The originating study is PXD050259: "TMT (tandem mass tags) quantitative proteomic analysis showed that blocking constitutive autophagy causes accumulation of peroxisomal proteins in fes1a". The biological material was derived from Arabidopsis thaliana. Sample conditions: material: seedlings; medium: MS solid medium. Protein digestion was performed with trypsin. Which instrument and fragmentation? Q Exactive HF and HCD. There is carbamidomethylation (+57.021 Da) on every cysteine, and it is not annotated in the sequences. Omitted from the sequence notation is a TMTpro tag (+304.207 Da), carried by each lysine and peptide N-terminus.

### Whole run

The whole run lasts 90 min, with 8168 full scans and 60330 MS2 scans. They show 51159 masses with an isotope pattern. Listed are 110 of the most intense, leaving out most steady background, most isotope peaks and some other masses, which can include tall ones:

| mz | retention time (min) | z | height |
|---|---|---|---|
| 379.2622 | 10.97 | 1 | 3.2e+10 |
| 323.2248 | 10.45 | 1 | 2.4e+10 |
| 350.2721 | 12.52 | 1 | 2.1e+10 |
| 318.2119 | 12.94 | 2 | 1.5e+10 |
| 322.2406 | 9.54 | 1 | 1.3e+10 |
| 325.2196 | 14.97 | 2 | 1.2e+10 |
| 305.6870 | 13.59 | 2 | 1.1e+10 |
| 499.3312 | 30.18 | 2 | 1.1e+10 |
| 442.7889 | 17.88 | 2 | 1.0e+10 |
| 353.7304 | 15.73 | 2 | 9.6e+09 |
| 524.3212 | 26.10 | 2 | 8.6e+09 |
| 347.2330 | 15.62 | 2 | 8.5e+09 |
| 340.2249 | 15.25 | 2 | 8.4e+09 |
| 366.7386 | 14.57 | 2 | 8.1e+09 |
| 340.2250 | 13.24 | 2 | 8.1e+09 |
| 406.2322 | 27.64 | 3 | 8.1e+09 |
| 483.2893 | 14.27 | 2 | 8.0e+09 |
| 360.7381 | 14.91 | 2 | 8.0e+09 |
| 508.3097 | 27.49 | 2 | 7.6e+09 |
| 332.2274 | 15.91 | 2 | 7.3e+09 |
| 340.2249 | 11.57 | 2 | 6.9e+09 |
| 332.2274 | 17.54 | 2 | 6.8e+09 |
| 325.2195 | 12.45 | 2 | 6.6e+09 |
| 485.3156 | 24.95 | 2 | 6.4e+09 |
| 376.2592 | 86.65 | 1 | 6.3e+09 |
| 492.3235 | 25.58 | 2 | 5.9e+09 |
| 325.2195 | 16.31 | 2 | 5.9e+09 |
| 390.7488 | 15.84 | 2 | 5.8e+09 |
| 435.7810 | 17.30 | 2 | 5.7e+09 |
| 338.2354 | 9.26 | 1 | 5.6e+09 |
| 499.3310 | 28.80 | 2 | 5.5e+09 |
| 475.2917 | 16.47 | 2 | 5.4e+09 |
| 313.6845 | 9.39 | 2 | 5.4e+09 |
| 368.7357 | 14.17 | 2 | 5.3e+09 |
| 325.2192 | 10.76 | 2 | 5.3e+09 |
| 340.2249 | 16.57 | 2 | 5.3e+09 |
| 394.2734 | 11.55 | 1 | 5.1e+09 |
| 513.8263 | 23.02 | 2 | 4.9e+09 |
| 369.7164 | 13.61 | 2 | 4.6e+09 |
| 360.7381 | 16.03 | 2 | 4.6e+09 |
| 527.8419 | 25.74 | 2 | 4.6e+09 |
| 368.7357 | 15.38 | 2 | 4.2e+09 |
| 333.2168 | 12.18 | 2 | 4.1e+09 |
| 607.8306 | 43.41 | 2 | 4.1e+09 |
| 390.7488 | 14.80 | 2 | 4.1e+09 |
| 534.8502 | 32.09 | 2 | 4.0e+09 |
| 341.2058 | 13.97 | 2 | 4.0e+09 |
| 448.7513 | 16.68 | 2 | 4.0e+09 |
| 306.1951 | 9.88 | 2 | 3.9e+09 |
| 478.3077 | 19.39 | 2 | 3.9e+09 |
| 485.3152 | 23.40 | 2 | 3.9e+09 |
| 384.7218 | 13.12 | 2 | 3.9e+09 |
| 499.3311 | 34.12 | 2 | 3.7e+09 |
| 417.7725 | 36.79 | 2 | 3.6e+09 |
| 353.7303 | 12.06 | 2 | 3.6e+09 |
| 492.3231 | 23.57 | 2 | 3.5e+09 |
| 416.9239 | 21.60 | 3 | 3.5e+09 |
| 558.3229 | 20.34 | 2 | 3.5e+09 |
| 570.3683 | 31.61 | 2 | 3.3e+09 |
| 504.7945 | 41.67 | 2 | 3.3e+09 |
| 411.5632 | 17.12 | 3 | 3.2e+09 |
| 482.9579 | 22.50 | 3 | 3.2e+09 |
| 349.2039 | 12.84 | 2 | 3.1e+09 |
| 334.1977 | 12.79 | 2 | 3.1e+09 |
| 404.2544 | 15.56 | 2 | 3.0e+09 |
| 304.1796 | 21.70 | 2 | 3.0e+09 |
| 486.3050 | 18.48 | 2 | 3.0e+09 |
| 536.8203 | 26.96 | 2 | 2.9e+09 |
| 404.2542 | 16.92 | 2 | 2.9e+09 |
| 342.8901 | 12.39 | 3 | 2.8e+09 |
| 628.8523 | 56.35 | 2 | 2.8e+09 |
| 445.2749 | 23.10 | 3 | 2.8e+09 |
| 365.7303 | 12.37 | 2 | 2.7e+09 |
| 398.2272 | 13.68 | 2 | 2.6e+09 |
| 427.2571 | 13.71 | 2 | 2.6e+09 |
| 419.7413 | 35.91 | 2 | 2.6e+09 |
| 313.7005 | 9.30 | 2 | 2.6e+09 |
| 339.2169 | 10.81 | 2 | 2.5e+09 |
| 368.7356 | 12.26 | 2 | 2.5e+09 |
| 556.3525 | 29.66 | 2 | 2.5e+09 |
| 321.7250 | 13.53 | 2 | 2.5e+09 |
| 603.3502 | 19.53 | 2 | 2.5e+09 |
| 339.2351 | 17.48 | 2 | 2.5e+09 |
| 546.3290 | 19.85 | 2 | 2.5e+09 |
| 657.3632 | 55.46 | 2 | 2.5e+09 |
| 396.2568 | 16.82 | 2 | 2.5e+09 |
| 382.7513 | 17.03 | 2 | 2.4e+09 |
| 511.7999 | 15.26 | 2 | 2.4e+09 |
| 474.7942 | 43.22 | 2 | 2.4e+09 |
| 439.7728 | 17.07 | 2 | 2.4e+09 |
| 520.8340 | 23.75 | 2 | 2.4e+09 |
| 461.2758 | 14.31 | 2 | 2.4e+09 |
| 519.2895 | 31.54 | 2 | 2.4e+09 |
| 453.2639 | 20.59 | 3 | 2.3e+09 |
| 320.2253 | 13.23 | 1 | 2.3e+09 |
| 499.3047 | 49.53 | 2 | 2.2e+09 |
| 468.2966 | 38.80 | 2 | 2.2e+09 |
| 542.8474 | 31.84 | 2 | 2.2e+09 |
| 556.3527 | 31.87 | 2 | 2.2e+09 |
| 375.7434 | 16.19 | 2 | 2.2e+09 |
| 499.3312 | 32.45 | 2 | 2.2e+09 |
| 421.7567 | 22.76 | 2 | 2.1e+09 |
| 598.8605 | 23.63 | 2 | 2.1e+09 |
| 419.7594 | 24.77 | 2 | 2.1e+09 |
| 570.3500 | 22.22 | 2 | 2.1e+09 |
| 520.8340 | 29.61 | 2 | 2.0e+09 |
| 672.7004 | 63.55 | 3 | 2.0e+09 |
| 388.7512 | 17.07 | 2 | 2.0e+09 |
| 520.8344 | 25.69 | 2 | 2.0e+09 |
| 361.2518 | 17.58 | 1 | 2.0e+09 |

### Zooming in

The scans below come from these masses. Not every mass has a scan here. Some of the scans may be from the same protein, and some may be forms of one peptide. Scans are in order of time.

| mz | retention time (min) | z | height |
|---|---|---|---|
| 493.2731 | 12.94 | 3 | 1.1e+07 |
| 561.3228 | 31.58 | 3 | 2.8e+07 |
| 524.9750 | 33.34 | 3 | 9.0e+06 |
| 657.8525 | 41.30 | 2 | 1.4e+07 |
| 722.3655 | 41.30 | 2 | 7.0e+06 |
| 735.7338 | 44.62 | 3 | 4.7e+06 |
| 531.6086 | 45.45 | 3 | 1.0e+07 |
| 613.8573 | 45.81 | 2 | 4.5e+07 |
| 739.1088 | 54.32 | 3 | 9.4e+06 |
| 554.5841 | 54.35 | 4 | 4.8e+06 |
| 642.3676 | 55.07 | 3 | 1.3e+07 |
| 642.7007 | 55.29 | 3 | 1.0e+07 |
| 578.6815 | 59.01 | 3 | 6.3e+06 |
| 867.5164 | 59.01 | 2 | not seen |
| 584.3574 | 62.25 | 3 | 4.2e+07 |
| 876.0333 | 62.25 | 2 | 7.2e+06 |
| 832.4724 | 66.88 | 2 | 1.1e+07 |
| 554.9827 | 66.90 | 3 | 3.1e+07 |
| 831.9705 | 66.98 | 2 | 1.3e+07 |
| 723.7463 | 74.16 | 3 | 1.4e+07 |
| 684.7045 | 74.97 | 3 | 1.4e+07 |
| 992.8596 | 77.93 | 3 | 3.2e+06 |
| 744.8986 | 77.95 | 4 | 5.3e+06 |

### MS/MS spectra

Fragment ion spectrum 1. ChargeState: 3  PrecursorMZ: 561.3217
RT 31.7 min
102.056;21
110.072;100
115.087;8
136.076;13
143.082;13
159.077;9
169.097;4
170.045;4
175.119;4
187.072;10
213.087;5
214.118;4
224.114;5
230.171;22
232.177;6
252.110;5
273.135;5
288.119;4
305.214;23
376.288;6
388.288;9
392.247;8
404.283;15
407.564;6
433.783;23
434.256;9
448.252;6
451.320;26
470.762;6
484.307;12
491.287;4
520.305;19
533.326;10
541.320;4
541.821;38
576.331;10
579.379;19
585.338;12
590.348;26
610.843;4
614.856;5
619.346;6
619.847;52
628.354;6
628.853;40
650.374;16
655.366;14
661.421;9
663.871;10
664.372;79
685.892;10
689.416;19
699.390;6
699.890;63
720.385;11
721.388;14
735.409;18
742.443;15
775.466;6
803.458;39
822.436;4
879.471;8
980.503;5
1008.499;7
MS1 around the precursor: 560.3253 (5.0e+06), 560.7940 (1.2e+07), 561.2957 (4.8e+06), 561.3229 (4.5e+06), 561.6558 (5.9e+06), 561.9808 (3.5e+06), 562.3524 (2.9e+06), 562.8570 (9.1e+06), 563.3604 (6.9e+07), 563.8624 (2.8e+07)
Sequence: VEGVNHYQK (very high, 99%)
Marked peaks: Imm-E (102.06), Imm-H (110.07), Imm-Y (136.08), tag ion (305.21), a1 (376.29), b1 (404.28), y1 (451.32), b6++ (470.76), b2 (533.33), y2 (579.38), b3 (590.35), a4 (661.42), b4 (689.42), y3 (742.44), a5 (775.47), b5 (803.46)

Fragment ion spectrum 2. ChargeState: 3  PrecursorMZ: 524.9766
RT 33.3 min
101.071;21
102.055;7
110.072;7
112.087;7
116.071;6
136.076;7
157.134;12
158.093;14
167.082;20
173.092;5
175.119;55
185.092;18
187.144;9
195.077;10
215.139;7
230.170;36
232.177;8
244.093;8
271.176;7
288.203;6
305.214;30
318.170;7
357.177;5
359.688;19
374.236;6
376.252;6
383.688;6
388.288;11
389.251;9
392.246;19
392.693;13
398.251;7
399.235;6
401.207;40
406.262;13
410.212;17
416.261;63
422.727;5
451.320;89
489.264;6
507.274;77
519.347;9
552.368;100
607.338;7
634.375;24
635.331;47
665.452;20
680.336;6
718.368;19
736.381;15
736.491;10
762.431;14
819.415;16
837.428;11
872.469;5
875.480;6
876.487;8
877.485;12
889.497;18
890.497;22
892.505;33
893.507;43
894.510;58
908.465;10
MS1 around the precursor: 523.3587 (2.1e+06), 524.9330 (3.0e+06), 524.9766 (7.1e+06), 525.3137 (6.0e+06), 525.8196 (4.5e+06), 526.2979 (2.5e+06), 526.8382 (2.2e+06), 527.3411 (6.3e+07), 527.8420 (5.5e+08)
Sequence: SDQTTAITK (very high, 99%)
Marked peaks: Imm-Q (101.07), tag ion (305.21), b1 (392.25), y1 (451.32), b2-H2O (489.26), b2 (507.27), y2 (552.37), a3 (607.34), b3 (635.33), y3 (665.45), b4-H2O (718.37), b4 (736.38), y4 (736.49), b5-H2O (819.42), b5 (837.43), b6 (908.47)

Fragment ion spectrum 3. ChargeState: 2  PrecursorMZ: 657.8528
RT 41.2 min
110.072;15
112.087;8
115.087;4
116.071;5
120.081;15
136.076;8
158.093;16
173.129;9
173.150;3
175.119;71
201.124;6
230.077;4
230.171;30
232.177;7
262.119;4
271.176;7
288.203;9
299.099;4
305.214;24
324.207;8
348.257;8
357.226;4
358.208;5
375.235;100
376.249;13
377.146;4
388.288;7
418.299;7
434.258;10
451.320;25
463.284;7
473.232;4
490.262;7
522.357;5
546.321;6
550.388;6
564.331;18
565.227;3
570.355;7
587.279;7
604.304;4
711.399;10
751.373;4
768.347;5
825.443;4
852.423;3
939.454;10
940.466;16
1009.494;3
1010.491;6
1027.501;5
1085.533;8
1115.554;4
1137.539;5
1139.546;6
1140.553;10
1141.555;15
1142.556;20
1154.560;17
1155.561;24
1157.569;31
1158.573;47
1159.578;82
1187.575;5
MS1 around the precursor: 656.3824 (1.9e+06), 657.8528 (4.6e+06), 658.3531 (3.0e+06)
Sequence: ASTFNDSLR (very high, 99%)
Marked peaks: Imm-R-NH3 (112.09), Imm-F (120.08), y1-NH3 (158.09), int. SL-CO (173.13), y1 (175.12), int. SL (201.12), int. ND (230.08), int. FN (262.12), y2-NH3 (271.18), y2 (288.20), tag ion (305.21), a1 (348.26), y3-H2O (357.23), y3-NH3 (358.21), y3 (375.24), b1 (376.25), int. FND (377.15), b2 (463.28), y4-NH3 (473.23), y4 (490.26), b3-H2O (546.32), b3 (564.33), y5-NH3 (587.28), y5 (604.30), b4 (711.40), y6 (751.37), b5 (825.44), y7 (852.42), y8 (939.45), b6 (940.47), b7-H2O (1009.49), b7 (1027.50)

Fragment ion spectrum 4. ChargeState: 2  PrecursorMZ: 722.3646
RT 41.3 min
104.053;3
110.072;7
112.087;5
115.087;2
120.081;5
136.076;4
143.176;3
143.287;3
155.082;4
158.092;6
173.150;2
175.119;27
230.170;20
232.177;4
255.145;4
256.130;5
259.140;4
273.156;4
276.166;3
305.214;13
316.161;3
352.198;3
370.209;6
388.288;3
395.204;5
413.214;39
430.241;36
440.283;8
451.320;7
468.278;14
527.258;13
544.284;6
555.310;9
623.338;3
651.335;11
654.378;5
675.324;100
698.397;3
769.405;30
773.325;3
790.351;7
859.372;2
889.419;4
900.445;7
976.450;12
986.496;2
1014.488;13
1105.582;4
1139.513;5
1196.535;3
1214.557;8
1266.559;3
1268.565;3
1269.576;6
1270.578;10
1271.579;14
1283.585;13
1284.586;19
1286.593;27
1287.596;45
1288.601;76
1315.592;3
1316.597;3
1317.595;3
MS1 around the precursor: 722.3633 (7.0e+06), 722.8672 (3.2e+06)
Sequence: YSVDMNPGTR (very high, 99%)
Marked peaks: Imm-M (104.05), Imm-R-NH3 (112.09), Imm-Y (136.08), int. PG (155.08), y1-NH3 (158.09), y1 (175.12), int. PGT (256.13), y2-NH3 (259.14), y2 (276.17), tag ion (305.21), y3-NH3 (316.16), y4-NH3 (413.21), y4 (430.24), a1 (440.28), b1 (468.28), y5-NH3 (527.26), y5 (544.28), b2 (555.31), b3 (654.38), y6 (675.32), b4 (769.41), y7-NH3 (773.33), y7 (790.35), y8 (889.42), b5 (900.45), y9 (976.45), a6 (986.50), b6 (1014.49)

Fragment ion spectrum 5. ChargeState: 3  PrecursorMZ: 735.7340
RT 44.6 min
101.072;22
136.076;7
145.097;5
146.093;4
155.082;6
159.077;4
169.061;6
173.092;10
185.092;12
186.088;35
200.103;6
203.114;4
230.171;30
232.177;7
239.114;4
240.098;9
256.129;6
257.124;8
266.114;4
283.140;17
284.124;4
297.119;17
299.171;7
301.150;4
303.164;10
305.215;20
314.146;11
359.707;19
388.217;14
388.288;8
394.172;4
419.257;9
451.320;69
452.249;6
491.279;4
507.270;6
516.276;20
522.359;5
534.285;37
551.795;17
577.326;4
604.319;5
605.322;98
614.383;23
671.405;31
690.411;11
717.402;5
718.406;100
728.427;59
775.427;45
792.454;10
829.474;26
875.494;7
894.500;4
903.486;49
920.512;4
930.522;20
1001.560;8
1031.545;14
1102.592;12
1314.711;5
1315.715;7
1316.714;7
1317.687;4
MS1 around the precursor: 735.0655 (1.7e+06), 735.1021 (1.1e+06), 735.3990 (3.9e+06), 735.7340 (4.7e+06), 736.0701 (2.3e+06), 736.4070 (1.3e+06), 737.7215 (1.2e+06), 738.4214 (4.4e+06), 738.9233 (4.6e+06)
Sequence: NDALGQQATATTGGYK via the M+1 peak (very high, 99%)
Marked peaks: Imm-Q (101.07), Imm-Y (136.08), int. AT-CO (145.10), int. AT-H2O (155.08), int. TG (159.08), int. AT (173.09), int. GQ (186.09), int. QA (200.10), int. QQ (257.12), int. QAT-H2O (283.14), int. LGQ (299.17), int. QAT (301.15), tag ion (305.22), int. GQQ (314.15), b1 (419.26), y1 (451.32), b2-H2O (516.28), b2 (534.29), a3 (577.33), b3 (605.32), y2 (614.38), y3 (671.41), a4 (690.41), b4 (718.41), y4 (728.43), b5 (775.43), y5 (829.47), a6 (875.49), b6 (903.49), y6 (930.52), y7 (1001.56), b7 (1031.55), b8 (1102.59)

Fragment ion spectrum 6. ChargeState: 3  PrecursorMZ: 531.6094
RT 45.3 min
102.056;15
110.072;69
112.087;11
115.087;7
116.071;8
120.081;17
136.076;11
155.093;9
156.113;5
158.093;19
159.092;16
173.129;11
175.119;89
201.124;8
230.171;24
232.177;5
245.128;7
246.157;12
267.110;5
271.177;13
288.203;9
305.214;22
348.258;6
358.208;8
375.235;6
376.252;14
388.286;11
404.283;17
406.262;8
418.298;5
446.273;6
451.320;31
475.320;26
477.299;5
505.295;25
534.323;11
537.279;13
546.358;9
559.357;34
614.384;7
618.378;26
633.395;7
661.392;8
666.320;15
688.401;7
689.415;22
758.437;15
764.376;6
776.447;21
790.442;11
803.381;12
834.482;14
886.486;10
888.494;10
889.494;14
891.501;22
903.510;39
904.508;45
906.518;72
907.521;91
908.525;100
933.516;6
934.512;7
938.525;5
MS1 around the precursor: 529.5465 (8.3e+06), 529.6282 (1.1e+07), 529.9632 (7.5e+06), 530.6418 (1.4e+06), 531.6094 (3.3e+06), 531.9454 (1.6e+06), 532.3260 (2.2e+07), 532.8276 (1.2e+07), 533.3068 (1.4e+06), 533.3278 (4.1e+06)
Sequence: VAWEHEQFSR (very high, 99%)
Marked peaks: Imm-E (102.06), Imm-H (110.07), Imm-R-NH3 (112.09), Imm-F (120.08), y1-NH3 (158.09), Imm-W (159.09), y1 (175.12), y2-NH3 (245.13), tag ion (305.21), b1 (404.28), b2 (475.32), y4 (537.28), y5 (666.32), b4 (790.44), y6 (803.38)

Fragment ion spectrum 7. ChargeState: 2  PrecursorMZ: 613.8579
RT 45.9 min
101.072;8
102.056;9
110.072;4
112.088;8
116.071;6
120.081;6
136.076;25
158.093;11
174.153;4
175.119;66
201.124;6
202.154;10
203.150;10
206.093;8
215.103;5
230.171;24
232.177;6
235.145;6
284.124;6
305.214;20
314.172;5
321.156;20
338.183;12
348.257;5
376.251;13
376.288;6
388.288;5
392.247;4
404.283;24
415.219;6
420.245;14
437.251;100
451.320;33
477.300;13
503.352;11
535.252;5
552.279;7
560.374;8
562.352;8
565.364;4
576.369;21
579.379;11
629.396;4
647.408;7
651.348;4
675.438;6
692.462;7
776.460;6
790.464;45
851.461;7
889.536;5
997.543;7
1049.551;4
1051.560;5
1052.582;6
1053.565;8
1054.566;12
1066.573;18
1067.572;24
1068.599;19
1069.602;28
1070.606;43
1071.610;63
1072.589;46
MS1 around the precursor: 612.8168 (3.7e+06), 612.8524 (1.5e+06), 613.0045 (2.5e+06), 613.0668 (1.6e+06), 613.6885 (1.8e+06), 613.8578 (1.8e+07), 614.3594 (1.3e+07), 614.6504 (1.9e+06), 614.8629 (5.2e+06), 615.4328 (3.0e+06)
Sequence: ATVVDVYR (very high, 99%)
Marked peaks: Imm-R-NH3 (112.09), Imm-Y (136.08), y1-NH3 (158.09), y1 (175.12), tag ion (305.21), int. VVD (314.17), y2-NH3 (321.16), y2 (338.18), a1 (348.26), b1 (376.25), int. TVVD (415.22), y3 (437.25), b2 (477.30), y4-NH3 (535.25), y4 (552.28), b3 (576.37), y5 (651.35), b4 (675.44), b5 (790.46), y7 (851.46), b6 (889.54)

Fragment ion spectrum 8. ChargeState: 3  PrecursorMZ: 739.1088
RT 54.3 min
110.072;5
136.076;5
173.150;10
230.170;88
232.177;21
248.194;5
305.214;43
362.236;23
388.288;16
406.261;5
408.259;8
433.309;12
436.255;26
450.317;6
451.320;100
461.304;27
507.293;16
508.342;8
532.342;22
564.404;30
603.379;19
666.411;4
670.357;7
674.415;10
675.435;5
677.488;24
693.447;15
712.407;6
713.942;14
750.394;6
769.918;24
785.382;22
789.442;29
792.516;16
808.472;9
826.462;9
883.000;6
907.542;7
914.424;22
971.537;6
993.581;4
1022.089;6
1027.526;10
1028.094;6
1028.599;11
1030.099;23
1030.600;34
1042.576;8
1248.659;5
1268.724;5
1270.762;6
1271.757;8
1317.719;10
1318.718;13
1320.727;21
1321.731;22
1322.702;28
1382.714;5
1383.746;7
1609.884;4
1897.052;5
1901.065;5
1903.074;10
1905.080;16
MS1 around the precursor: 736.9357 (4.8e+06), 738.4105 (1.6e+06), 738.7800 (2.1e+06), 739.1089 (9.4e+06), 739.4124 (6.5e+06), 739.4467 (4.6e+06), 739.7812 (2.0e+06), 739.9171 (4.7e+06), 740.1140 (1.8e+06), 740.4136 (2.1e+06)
Sequence: GVAAADSKDDLLK (very high, 99%)
Marked peaks: tag ion (305.21), b1 (362.24), a2 (433.31), y1 (451.32), b2 (461.30), b3 (532.34), y2 (564.40), b4 (603.38), b5 (674.42), y3 (677.49), b9++ (712.41), y7++ (713.94), int. DSKD (750.39), b10++ (769.92), b6 (789.44), y4 (792.52), b11++ (826.46), b12++ (883.00), y5 (907.54)
Further peaks fit a co-eluting peptide: MAYDEIK (2+, m/z 739.41): b2 (507.29), b3 (670.36), y3 (693.45), b4 (785.38), y4 (808.47), b5 (914.42), y5 (971.54), y6 (1042.58)

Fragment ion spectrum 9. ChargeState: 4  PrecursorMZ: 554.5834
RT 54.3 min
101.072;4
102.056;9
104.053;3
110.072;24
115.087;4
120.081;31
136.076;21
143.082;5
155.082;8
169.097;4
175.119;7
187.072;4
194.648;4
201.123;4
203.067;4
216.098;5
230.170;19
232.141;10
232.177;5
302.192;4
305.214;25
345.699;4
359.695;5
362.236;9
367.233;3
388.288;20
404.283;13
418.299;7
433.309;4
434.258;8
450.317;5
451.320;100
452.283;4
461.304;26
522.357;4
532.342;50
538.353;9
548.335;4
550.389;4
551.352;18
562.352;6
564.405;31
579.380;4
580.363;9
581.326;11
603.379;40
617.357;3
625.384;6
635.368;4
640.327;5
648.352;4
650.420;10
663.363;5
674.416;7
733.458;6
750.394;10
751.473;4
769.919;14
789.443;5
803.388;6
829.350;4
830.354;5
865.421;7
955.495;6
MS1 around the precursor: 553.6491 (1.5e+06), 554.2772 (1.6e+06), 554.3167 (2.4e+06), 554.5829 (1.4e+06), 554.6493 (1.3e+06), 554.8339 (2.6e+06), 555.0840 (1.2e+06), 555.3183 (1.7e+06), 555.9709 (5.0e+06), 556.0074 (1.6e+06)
The same neutral mass as scan 8, at another charge and at about the same time. Shared peaks include that scan's b2, b3, b4, b5, b6, b10++, y1 and y2.
Sequence: GVAAADSKDDLLK (very high, 99%)
Marked peaks: int. AA-CO (115.09), int. AA (143.08), int. AD (187.07), int. DS (203.07), tag ion (305.21), b1 (362.24), a2 (433.31), y1 (451.32), b2 (461.30), b3 (532.34), int. KD (548.34), y2 (564.41), b4 (603.38), int. DSK-H2O (617.36), int. DSK (635.37), int. KDD (663.36), b5 (674.42), int. DSKD (750.39), b10++ (769.92), b6 (789.44)

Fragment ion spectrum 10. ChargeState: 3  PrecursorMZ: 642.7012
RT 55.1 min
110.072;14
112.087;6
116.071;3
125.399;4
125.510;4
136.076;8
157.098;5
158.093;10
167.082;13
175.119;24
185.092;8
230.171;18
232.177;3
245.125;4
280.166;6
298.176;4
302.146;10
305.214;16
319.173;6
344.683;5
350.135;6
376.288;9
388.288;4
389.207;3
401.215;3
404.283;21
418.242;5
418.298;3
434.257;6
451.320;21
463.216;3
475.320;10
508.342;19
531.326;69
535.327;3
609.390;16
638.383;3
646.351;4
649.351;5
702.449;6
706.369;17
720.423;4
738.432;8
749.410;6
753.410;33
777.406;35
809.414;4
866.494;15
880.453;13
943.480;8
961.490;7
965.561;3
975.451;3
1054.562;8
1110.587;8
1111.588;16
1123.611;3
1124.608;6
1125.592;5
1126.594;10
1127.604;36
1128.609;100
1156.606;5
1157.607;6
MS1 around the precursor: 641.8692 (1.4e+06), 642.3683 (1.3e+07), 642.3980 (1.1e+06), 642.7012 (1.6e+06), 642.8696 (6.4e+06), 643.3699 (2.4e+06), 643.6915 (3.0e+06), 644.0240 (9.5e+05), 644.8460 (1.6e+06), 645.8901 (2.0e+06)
Sequence: EAGSGAPSLLETGK via the M+1 peak (very high, 99%)
Marked peaks: tag ion (305.21), b1 (434.26), y1 (451.32), y2 (508.34), y3 (609.39), b4 (649.35), b5 (706.37), y4-H2O (720.42), y4 (738.43), a6 (749.41), b6 (777.41), b8-H2O (943.48), b8 (961.49)

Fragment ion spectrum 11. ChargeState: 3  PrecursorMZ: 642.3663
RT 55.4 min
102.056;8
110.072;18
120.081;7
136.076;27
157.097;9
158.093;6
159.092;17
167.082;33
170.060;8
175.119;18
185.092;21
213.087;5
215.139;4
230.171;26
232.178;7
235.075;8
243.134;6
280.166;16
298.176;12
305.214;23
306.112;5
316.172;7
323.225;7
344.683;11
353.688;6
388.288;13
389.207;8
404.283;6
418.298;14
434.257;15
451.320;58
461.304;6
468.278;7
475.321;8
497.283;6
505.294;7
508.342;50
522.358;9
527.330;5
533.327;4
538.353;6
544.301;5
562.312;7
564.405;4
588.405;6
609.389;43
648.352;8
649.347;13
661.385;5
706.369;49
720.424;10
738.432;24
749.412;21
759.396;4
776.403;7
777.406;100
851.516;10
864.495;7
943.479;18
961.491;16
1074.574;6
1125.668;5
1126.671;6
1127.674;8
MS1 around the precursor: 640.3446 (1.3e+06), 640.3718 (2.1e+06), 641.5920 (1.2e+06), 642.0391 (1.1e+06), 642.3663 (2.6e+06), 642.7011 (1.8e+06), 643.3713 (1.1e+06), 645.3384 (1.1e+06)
Sequence: EAGSGAPSLLETGK (very high, 99%)
Marked peaks: Imm-E (102.06), int. PS-CO (157.10), int. PS-H2O (167.08), int. PS (185.09), int. LE-CO (215.14), int. LE (243.13), int. PSL-H2O (280.17), int. PSL (298.18), tag ion (305.21), b1 (434.26), y1 (451.32), b2 (505.29), y2 (508.34), b3-H2O (544.30), b3 (562.31), y3 (609.39), b4 (649.35), b5 (706.37), y4-H2O (720.42), y4 (738.43), a6 (749.41), b6-H2O (759.40), b6 (777.41), y5 (851.52), b8-H2O (943.48), b8 (961.49), b9 (1074.57)

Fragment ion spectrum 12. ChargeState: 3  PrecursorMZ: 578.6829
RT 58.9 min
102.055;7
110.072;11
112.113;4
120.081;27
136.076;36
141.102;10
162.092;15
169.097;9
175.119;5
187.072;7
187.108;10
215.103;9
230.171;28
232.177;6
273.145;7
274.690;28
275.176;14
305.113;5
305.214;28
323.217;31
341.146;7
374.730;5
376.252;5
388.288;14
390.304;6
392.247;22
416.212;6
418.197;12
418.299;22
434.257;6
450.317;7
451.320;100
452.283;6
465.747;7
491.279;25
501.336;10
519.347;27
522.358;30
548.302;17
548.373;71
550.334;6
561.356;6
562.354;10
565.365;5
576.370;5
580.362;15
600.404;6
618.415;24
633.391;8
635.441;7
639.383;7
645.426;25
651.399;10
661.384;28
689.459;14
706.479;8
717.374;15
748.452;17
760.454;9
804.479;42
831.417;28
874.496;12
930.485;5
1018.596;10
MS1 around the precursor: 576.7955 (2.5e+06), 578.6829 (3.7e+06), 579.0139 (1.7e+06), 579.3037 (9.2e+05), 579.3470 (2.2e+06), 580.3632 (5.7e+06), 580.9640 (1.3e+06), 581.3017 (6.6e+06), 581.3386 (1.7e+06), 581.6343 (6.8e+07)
Sequence: LTVADVDAPPK (very high, 99%)
Marked peaks: y2++ (274.69), tag ion (305.21), y3++ (323.22), a1 (390.30), b1 (418.30), y1 (451.32), b2-H2O (501.34), b2 (519.35), y2 (548.37), b3-H2O (600.40), b3 (618.42), y3 (645.43), b5 (804.48)

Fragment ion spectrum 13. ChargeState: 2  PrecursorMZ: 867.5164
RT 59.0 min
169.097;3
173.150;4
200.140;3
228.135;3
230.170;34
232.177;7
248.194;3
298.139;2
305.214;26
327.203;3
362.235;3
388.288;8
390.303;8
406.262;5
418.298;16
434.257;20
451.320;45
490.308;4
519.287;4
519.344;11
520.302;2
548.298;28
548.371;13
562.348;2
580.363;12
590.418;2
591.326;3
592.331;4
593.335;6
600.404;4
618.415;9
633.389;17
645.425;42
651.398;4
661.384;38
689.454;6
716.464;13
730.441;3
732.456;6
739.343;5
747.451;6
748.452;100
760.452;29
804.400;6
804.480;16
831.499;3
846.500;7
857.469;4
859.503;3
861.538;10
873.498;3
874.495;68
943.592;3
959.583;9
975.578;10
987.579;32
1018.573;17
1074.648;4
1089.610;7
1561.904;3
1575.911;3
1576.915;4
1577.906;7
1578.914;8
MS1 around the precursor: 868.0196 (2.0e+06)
The same neutral mass as scan 12, in a different charge state and at about the same time. The peaks in common include that scan's b1, b2, b3, b5, y1, y2 and y3.
Sequence: LTVADVDAPPK (very high, 99%)
Marked peaks: tag ion (305.21), a1 (390.30), b1 (418.30), y1 (451.32), b2 (519.34), y2 (548.37), a3 (590.42), b3-H2O (600.40), b3 (618.42), y3 (645.43), b4 (689.45), y4 (716.46), b5 (804.48), b7 (1018.57), b8 (1089.61)

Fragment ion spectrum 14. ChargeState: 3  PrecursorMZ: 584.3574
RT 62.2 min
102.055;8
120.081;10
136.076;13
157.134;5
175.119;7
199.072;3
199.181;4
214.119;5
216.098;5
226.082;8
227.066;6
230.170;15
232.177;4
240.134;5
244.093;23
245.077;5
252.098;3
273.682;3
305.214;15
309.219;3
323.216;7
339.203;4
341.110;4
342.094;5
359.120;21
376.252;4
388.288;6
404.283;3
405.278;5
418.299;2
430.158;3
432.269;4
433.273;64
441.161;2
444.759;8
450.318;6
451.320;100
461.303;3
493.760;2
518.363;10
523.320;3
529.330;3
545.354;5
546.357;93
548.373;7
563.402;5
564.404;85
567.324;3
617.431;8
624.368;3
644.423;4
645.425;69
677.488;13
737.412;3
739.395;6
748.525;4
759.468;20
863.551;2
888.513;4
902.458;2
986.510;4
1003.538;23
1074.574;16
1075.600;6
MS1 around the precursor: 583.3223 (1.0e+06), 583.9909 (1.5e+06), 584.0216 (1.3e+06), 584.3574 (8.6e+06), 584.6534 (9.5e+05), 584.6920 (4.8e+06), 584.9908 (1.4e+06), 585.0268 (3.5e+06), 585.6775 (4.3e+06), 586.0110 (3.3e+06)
Sequence: QLVNEDAIIK (very high, 99%)
Marked peaks: Imm-E (102.06), int. VN (214.12), int. NE-CO (216.10), int. NE-H2O (226.08), int. ED-H2O (227.07), int. NE (244.09), int. ED (245.08), tag ion (305.21), int. NED-H2O (341.11), int. NED (359.12), a1 (405.28), int. NEDA (430.16), b1 (433.27), y1 (451.32), a2 (518.36), b2-NH3 (529.33), b2 (546.36), y2 (564.40), a3 (617.43), b3 (645.43), y3 (677.49), y4 (748.53), b4 (759.47), y5 (863.55), b5 (888.51), b6-NH3 (986.51), b6 (1003.54), b7 (1074.57)

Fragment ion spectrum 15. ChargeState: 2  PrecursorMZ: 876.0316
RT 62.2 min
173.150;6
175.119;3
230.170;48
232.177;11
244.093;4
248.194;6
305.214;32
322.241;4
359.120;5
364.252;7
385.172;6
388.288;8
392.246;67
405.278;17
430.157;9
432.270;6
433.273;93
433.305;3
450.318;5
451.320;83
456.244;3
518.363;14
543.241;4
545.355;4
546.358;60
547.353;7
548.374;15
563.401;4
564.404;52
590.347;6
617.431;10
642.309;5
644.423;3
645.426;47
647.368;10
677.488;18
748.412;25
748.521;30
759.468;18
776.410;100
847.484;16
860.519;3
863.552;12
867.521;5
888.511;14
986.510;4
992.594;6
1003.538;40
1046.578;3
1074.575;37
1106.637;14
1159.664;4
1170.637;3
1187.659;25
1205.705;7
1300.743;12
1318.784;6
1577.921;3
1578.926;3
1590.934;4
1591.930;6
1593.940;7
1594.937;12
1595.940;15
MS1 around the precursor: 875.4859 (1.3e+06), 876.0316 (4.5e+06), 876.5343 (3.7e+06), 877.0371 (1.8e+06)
The same neutral mass as scan 14, in a different charge state and at about the same time. The peaks in common include scan 14's b5, b6, b7, y1, y2, y3, y4 and y5.
Sequence: QLVNEDAIIK (very high, 99%)
Marked peaks: int. NE (244.09), tag ion (305.21), int. NED (359.12), a1 (405.28), int. NEDA (430.16), b1 (433.27), y1 (451.32), int. LVNE (456.24), a2 (518.36), b2 (546.36), y2 (564.40), a3 (617.43), b3 (645.43), y3 (677.49), y4 (748.52), b4 (759.47), a5 (860.52), y5 (863.55), prec-NH3++ (867.52), b5 (888.51), b6-NH3 (986.51), y6 (992.59), b6 (1003.54), a7 (1046.58), b7 (1074.58), y7 (1106.64), a8 (1159.66), b8-NH3 (1170.64), b8 (1187.66), y8 (1205.71), b9 (1300.74), y9 (1318.78)

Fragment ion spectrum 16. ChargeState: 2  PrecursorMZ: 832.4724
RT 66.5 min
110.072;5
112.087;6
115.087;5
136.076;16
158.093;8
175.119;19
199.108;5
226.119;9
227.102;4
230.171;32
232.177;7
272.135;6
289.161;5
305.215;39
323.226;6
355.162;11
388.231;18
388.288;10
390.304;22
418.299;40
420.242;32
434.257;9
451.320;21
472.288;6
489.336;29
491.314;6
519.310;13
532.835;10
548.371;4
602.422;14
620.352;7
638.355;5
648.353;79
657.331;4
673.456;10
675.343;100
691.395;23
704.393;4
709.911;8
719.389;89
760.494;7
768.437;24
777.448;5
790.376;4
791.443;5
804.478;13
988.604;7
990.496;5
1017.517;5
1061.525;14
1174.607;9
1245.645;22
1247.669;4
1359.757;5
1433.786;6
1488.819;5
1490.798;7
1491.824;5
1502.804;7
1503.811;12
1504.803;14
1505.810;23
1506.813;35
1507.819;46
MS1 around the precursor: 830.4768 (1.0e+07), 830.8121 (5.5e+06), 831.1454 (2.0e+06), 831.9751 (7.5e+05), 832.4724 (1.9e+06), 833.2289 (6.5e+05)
Sequence: IAIASLDGTEVGGR via the M+1 peak (very high, 99%)
Marked peaks: Imm-R-NH3 (112.09), y1-NH3 (158.09), y1 (175.12), y3-NH3 (272.14), y3 (289.16), tag ion (305.22), y4 (388.23), a1 (390.30), b1 (418.30), b2 (489.34), b3 (602.42), y7-H2O (657.33), b4 (673.46), y7 (675.34), b5 (760.49), y8 (790.38), b7 (988.60), y10 (990.50), y11 (1061.53), y12 (1174.61), y13 (1245.65), b13 (1488.82)

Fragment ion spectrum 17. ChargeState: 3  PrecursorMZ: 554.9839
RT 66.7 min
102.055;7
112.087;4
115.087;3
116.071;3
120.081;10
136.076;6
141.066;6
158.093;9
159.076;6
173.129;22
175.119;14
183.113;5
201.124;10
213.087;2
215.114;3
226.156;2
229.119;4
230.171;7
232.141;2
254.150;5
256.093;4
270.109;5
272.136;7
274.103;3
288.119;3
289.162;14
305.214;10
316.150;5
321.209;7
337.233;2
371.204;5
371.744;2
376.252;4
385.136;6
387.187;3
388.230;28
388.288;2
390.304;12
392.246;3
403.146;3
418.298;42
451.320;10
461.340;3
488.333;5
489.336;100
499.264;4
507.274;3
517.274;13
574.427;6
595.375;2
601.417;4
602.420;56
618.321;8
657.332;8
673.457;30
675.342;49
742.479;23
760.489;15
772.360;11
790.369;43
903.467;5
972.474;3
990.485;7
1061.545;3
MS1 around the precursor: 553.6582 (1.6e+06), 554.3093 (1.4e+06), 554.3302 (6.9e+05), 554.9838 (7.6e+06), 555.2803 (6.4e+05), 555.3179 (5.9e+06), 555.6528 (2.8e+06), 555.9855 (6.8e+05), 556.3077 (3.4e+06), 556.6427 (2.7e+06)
Sequence: IAIASLDGTEVGGR (very high, 99%)
Marked peaks: Imm-E (102.06), Imm-R-NH3 (112.09), int. AS-H2O (141.07), y1-NH3 (158.09), int. AS (159.08), int. SL-CO (173.13), y1 (175.12), int. SL-H2O (183.11), int. SL (201.12), y2-NH3 (215.11), int. LD (229.12), y2 (232.14), int. DGT-H2O (256.09), int. GTE-H2O (270.11), y3-NH3 (272.14), int. DGT (274.10), int. GTE (288.12), y3 (289.16), tag ion (305.21), int. SLD (316.15), y4-NH3 (371.20), int. ASLD (387.19), y4 (388.23), a1 (390.30), int. DGTE (403.15), b1 (418.30), a2 (461.34), b2 (489.34), y5-H2O (499.26), y5 (517.27), a3 (574.43), b3 (602.42), y6 (618.32), y7-H2O (657.33), b4 (673.46), y7 (675.34), b5-H2O (742.48), b5 (760.49), y8-H2O (772.36), y8 (790.37), y10-H2O (972.47), y10 (990.49)

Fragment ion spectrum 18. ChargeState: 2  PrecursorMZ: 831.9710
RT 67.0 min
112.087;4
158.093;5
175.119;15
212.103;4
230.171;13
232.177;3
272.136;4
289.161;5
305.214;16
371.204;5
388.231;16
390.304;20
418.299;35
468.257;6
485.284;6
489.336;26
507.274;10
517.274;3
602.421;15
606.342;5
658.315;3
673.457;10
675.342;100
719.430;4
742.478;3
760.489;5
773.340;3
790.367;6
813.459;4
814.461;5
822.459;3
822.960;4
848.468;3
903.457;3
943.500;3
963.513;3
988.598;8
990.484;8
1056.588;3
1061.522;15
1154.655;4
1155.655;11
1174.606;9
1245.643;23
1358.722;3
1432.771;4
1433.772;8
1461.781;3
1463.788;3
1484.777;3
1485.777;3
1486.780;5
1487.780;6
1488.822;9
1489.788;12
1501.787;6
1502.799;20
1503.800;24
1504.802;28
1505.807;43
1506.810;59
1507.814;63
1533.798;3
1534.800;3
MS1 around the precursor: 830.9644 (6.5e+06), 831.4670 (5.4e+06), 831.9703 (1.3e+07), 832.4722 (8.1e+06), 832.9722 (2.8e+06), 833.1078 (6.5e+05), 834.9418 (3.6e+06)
The same neutral mass as scan 17, at another charge and at about the same time. Recurring here: that scan's b5, y1, y3, y4, y5, y7, y8 and y10.
Sequence: IAIASLDGTEVGGR (very high, 99%)
Marked peaks: Imm-R-NH3 (112.09), y1-NH3 (158.09), y1 (175.12), y3-NH3 (272.14), y3 (289.16), tag ion (305.21), y4-NH3 (371.20), y4 (388.23), a1 (390.30), b1 (418.30), b2 (489.34), y5 (517.27), b3 (602.42), y7-NH3 (658.32), b4 (673.46), y7 (675.34), b5-H2O (742.48), b5 (760.49), y8-NH3 (773.34), y8 (790.37), prec-H2O++ (822.96), y9 (903.46), b7 (988.60), y10 (990.48), y11 (1061.52), y12 (1174.61), y13 (1245.64), b13 (1488.82)

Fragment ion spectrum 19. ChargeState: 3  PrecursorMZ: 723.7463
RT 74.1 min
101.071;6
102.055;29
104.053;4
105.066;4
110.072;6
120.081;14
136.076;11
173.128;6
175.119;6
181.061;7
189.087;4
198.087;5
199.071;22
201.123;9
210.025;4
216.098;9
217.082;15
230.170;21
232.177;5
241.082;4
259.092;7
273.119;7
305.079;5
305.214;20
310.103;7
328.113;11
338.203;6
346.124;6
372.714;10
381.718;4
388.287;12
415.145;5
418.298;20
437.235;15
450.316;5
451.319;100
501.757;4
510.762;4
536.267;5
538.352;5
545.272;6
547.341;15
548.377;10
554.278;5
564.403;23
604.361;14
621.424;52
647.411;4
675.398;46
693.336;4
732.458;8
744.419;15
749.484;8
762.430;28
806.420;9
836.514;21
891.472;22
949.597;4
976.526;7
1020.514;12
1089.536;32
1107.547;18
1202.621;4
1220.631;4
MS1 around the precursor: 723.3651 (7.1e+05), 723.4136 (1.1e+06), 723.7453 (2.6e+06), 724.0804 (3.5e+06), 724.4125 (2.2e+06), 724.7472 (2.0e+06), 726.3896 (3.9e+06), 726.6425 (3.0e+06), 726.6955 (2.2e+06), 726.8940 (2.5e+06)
Sequence: LEGASEESLLSQGLK (very high, 99%)
Marked peaks: Imm-Q (101.07), Imm-E (102.06), int. SL-CO (173.13), int. SE-CO (189.09), int. SQ-H2O (198.09), int. SE-H2O (199.07), int. SL (201.12), int. SQ (216.10), int. SE (217.08), int. EE-H2O (241.08), int. EE (259.09), int. SQG (273.12), tag ion (305.21), int. SEE-H2O (328.11), int. SEE (346.12), b1 (418.30), y1 (451.32), b2 (547.34), y2 (564.40), b3 (604.36), y3 (621.42), b4 (675.40), y4-NH3 (732.46), b5-H2O (744.42), y4 (749.48), b5 (762.43), y5 (836.51), b6 (891.47), y6 (949.60), b7 (1020.51), b8-H2O (1089.54), b8 (1107.55), b9-H2O (1202.62), b9 (1220.63)

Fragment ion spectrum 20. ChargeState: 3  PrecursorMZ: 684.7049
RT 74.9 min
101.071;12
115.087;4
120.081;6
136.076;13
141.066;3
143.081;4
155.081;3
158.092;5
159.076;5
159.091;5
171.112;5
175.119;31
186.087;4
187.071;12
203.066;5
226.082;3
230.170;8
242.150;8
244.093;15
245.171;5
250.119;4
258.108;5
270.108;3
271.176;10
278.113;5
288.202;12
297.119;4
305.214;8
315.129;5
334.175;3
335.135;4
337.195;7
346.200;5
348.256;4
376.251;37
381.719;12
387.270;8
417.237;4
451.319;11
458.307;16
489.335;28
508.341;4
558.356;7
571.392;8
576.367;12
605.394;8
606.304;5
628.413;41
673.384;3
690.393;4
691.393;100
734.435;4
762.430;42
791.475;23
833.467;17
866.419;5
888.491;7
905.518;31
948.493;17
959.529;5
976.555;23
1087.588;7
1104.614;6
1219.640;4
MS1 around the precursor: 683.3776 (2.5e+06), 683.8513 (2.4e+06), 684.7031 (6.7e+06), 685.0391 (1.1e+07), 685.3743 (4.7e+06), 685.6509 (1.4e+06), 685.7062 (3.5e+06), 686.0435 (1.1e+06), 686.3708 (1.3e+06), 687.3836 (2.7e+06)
Sequence: ALSDAADQANYGLAVLR (very high, 99%)
Marked peaks: Imm-Q (101.07), int. AA-CO (115.09), Imm-Y (136.08), int. AA (143.08), y1-NH3 (158.09), int. DA-CO (159.08), int. GL (171.11), y1 (175.12), int. AN (186.09), int. DA (187.07), int. SD (203.07), int. GLA (242.15), int. DQ (244.09), int. NY-CO (250.12), int. DAA (258.11), y2-NH3 (271.18), int. NY (278.11), y2 (288.20), tag ion (305.21), int. ADQ (315.13), int. YGL (334.18), int. NYG (335.14), a1 (348.26), b1 (376.25), y3 (387.27), y4 (458.31), b2 (489.34), b3-H2O (558.36), y5 (571.39), b3 (576.37), y6 (628.41), b4-H2O (673.38), b4 (691.39), a5 (734.44), b5 (762.43), y7 (791.48), b6 (833.47), y8-NH3 (888.49), y8 (905.52), b7 (948.49), y9-NH3 (959.53), y9 (976.56), y10-NH3 (1087.59), y10 (1104.61), y11 (1219.64)

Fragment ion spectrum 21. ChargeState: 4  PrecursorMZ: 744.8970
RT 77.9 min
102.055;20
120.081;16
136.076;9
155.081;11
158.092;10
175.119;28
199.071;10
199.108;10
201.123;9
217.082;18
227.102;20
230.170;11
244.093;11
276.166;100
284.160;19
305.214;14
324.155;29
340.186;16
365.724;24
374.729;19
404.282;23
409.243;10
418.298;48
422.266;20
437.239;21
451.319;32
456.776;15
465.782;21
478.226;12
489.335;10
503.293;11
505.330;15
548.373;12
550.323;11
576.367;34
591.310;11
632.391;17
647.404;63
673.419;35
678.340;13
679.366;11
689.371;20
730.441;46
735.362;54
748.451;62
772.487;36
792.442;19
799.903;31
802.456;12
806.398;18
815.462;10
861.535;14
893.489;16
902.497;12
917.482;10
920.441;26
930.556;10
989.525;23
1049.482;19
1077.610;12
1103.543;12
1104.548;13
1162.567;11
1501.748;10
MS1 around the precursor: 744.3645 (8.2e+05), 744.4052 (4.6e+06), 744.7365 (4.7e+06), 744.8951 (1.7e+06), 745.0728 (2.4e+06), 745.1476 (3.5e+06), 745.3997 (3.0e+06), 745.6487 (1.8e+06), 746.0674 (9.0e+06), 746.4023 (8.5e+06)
Sequence: VTAATLSELSTPPELLENAGSLSDTR (low, 50%); or VTAATISELSTPPELLENAGSLSDTR (low, 50%)
Marked peaks (best match): Imm-E (102.06), y1-NH3 (158.09), y1 (175.12), int. SE-H2O (199.07), int. TP (199.11), int. LS (201.12), int. SE (217.08), int. PE (227.10), int. EN (244.09), y2 (276.17), tag ion (305.21), int. PPE (324.16), int. PEL (340.19), b1 (404.28), int. PPEL (437.24), y4 (478.23), b2 (505.33), a3 (548.37), int. PPELL (550.32), b3 (576.37), y5 (591.31), b4 (647.40), y6 (678.34), int. PPELLE (679.37), b5-H2O (730.44), y7 (735.36), b5 (748.45), y15++ (799.90), y8 (806.40), b6 (861.54), y9 (920.44), b7-H2O (930.56), y10 (1049.48), b8 (1077.61), y11 (1162.57), y14 (1501.75)

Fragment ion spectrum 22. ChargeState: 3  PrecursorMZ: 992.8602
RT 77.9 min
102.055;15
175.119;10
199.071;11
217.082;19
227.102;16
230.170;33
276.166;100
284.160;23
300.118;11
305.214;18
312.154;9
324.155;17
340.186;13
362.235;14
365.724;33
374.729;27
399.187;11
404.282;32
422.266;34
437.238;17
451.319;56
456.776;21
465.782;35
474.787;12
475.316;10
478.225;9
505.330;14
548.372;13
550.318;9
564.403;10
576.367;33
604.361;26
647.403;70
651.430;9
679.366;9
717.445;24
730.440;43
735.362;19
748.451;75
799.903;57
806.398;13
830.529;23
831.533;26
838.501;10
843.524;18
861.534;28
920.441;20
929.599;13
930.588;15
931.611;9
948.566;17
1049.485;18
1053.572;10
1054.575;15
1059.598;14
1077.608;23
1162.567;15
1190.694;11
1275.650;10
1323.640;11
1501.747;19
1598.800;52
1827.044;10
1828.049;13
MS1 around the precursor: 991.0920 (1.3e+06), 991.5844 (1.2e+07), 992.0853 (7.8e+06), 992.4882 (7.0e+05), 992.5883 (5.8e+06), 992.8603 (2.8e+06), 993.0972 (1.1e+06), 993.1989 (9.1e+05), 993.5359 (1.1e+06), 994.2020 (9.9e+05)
Sequence: VTAATLSELSTPPELLENAGSLSDTR (low, 50%); or VTAATISELSTPPELLENAGSLSDTR (low, 50%)
Marked peaks (best match): Imm-E (102.06), y1 (175.12), int. SE-H2O (199.07), int. SE (217.08), int. PE (227.10), y2 (276.17), tag ion (305.21), int. PPE (324.16), int. PEL (340.19), b1 (404.28), int. PPEL (437.24), y4 (478.23), b2 (505.33), a3 (548.37), int. PPELL (550.32), b3 (576.37), b4 (647.40), int. PPELLE (679.37), b5-H2O (730.44), y7 (735.36), b5 (748.45), y15++ (799.90), y8 (806.40), b6-H2O (843.52), b6 (861.53), y9 (920.44), b7 (948.57), y10 (1049.49), b8-H2O (1059.60), b8 (1077.61), y11 (1162.57), b9 (1190.69), y12 (1275.65), y14 (1501.75), y15 (1598.80)
Further peaks fit a co-eluting peptide: GLELLVSEGESIK (2+, m/z 991.59): y1 (451.32), b2 (475.32), y2 (564.40), b3 (604.36), y3 (651.43), b4 (717.45), b5 (830.53), b6 (929.60), y7 (1053.57)

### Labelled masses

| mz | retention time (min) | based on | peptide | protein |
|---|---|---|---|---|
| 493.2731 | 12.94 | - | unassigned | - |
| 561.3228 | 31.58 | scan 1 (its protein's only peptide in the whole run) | VEGVNHYQK | At1g49140 (or a close relative) (rests on one peptide) |
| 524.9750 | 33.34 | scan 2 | SDQTTAITK | DUF7798 domain-containing protein (A0A178VMJ6) |
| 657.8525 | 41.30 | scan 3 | ASTFNDSLR | DUF7798 domain-containing protein (A0A178VMJ6) |
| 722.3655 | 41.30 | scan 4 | YSVDMNPGTR | Pyruvate dehydrogenase E1 component subunit alpha (A0A7G2DRX4) |
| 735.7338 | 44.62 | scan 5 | NDALGQQATATTGGYK via the M+1 peak | Nicalin (A0A654FDL4) |
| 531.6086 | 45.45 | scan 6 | VAWEHEQFSR | Nicalin (A0A654FDL4) |
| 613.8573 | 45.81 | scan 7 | ATVVDVYR | Nicalin (A0A654FDL4) |
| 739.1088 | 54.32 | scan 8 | GVAAADSKDDLLK | DUF7798 domain-containing protein (A0A178VMJ6) |
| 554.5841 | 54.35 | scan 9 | GVAAADSKDDLLK | DUF7798 domain-containing protein (A0A178VMJ6) |
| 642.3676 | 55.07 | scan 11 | EAGSGAPSLLETGK | DUF7798 domain-containing protein (A0A178VMJ6) |
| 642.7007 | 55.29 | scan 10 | EAGSGAPSLLETGK via the M+1 peak | DUF7798 domain-containing protein (A0A178VMJ6) |
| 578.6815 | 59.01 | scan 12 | LTVADVDAPPK | DUF7798 domain-containing protein (A0A178VMJ6) |
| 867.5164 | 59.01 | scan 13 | LTVADVDAPPK | DUF7798 domain-containing protein (A0A178VMJ6) |
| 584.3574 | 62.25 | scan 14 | QLVNEDAIIK | Nicalin (A0A654FDL4) |
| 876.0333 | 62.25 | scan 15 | QLVNEDAIIK | Nicalin (A0A654FDL4) |
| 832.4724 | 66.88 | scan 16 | IAIASLDGTEVGGR via the M+1 peak | Pyruvate dehydrogenase E1 component subunit alpha (A0A7G2DRX4) |
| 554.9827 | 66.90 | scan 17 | IAIASLDGTEVGGR | Pyruvate dehydrogenase E1 component subunit alpha (A0A7G2DRX4) |
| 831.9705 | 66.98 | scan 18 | IAIASLDGTEVGGR | Pyruvate dehydrogenase E1 component subunit alpha (A0A7G2DRX4) |
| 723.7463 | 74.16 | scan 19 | LEGASEESLLSQGLK | DUF7798 domain-containing protein (A0A178VMJ6) |
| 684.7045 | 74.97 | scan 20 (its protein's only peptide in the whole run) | ALSDAADQANYGLAVLR | CAS (rests on one peptide) |
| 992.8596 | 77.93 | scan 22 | VTAATLSELSTPPELLENAGSLSDTR (I or L uncertain) | Nicalin (A0A654FDL4) |
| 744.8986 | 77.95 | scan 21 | VTAATLSELSTPPELLENAGSLSDTR (I or L uncertain) | Nicalin (A0A654FDL4) |

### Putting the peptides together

- Scans 2, 3, 8, 9, 10, 11, 12, 13 and 19: 6 peptides of DUF7798 domain-containing protein (At2g15860, A0A178VMJ6). These scans cover residues 30-40, 124-138, 181-194, 455-467 and 475-492 of its 512 residues.
- Scans 4, 16, 17 and 18: 2 peptides of Pyruvate dehydrogenase E1 component subunit alpha (AT9943_LOCUS7, A0A7G2DRX4). These scans cover residues 706-719 and 725-734 of its 835 residues.
- Scans 5, 6, 7, 14, 15, 21 and 22: 5 peptides of Nicalin (At3g44330, A0A654FDL4). These scans cover residues 39-46, 173-188, 368-377 and 380-415 of its 565 residues.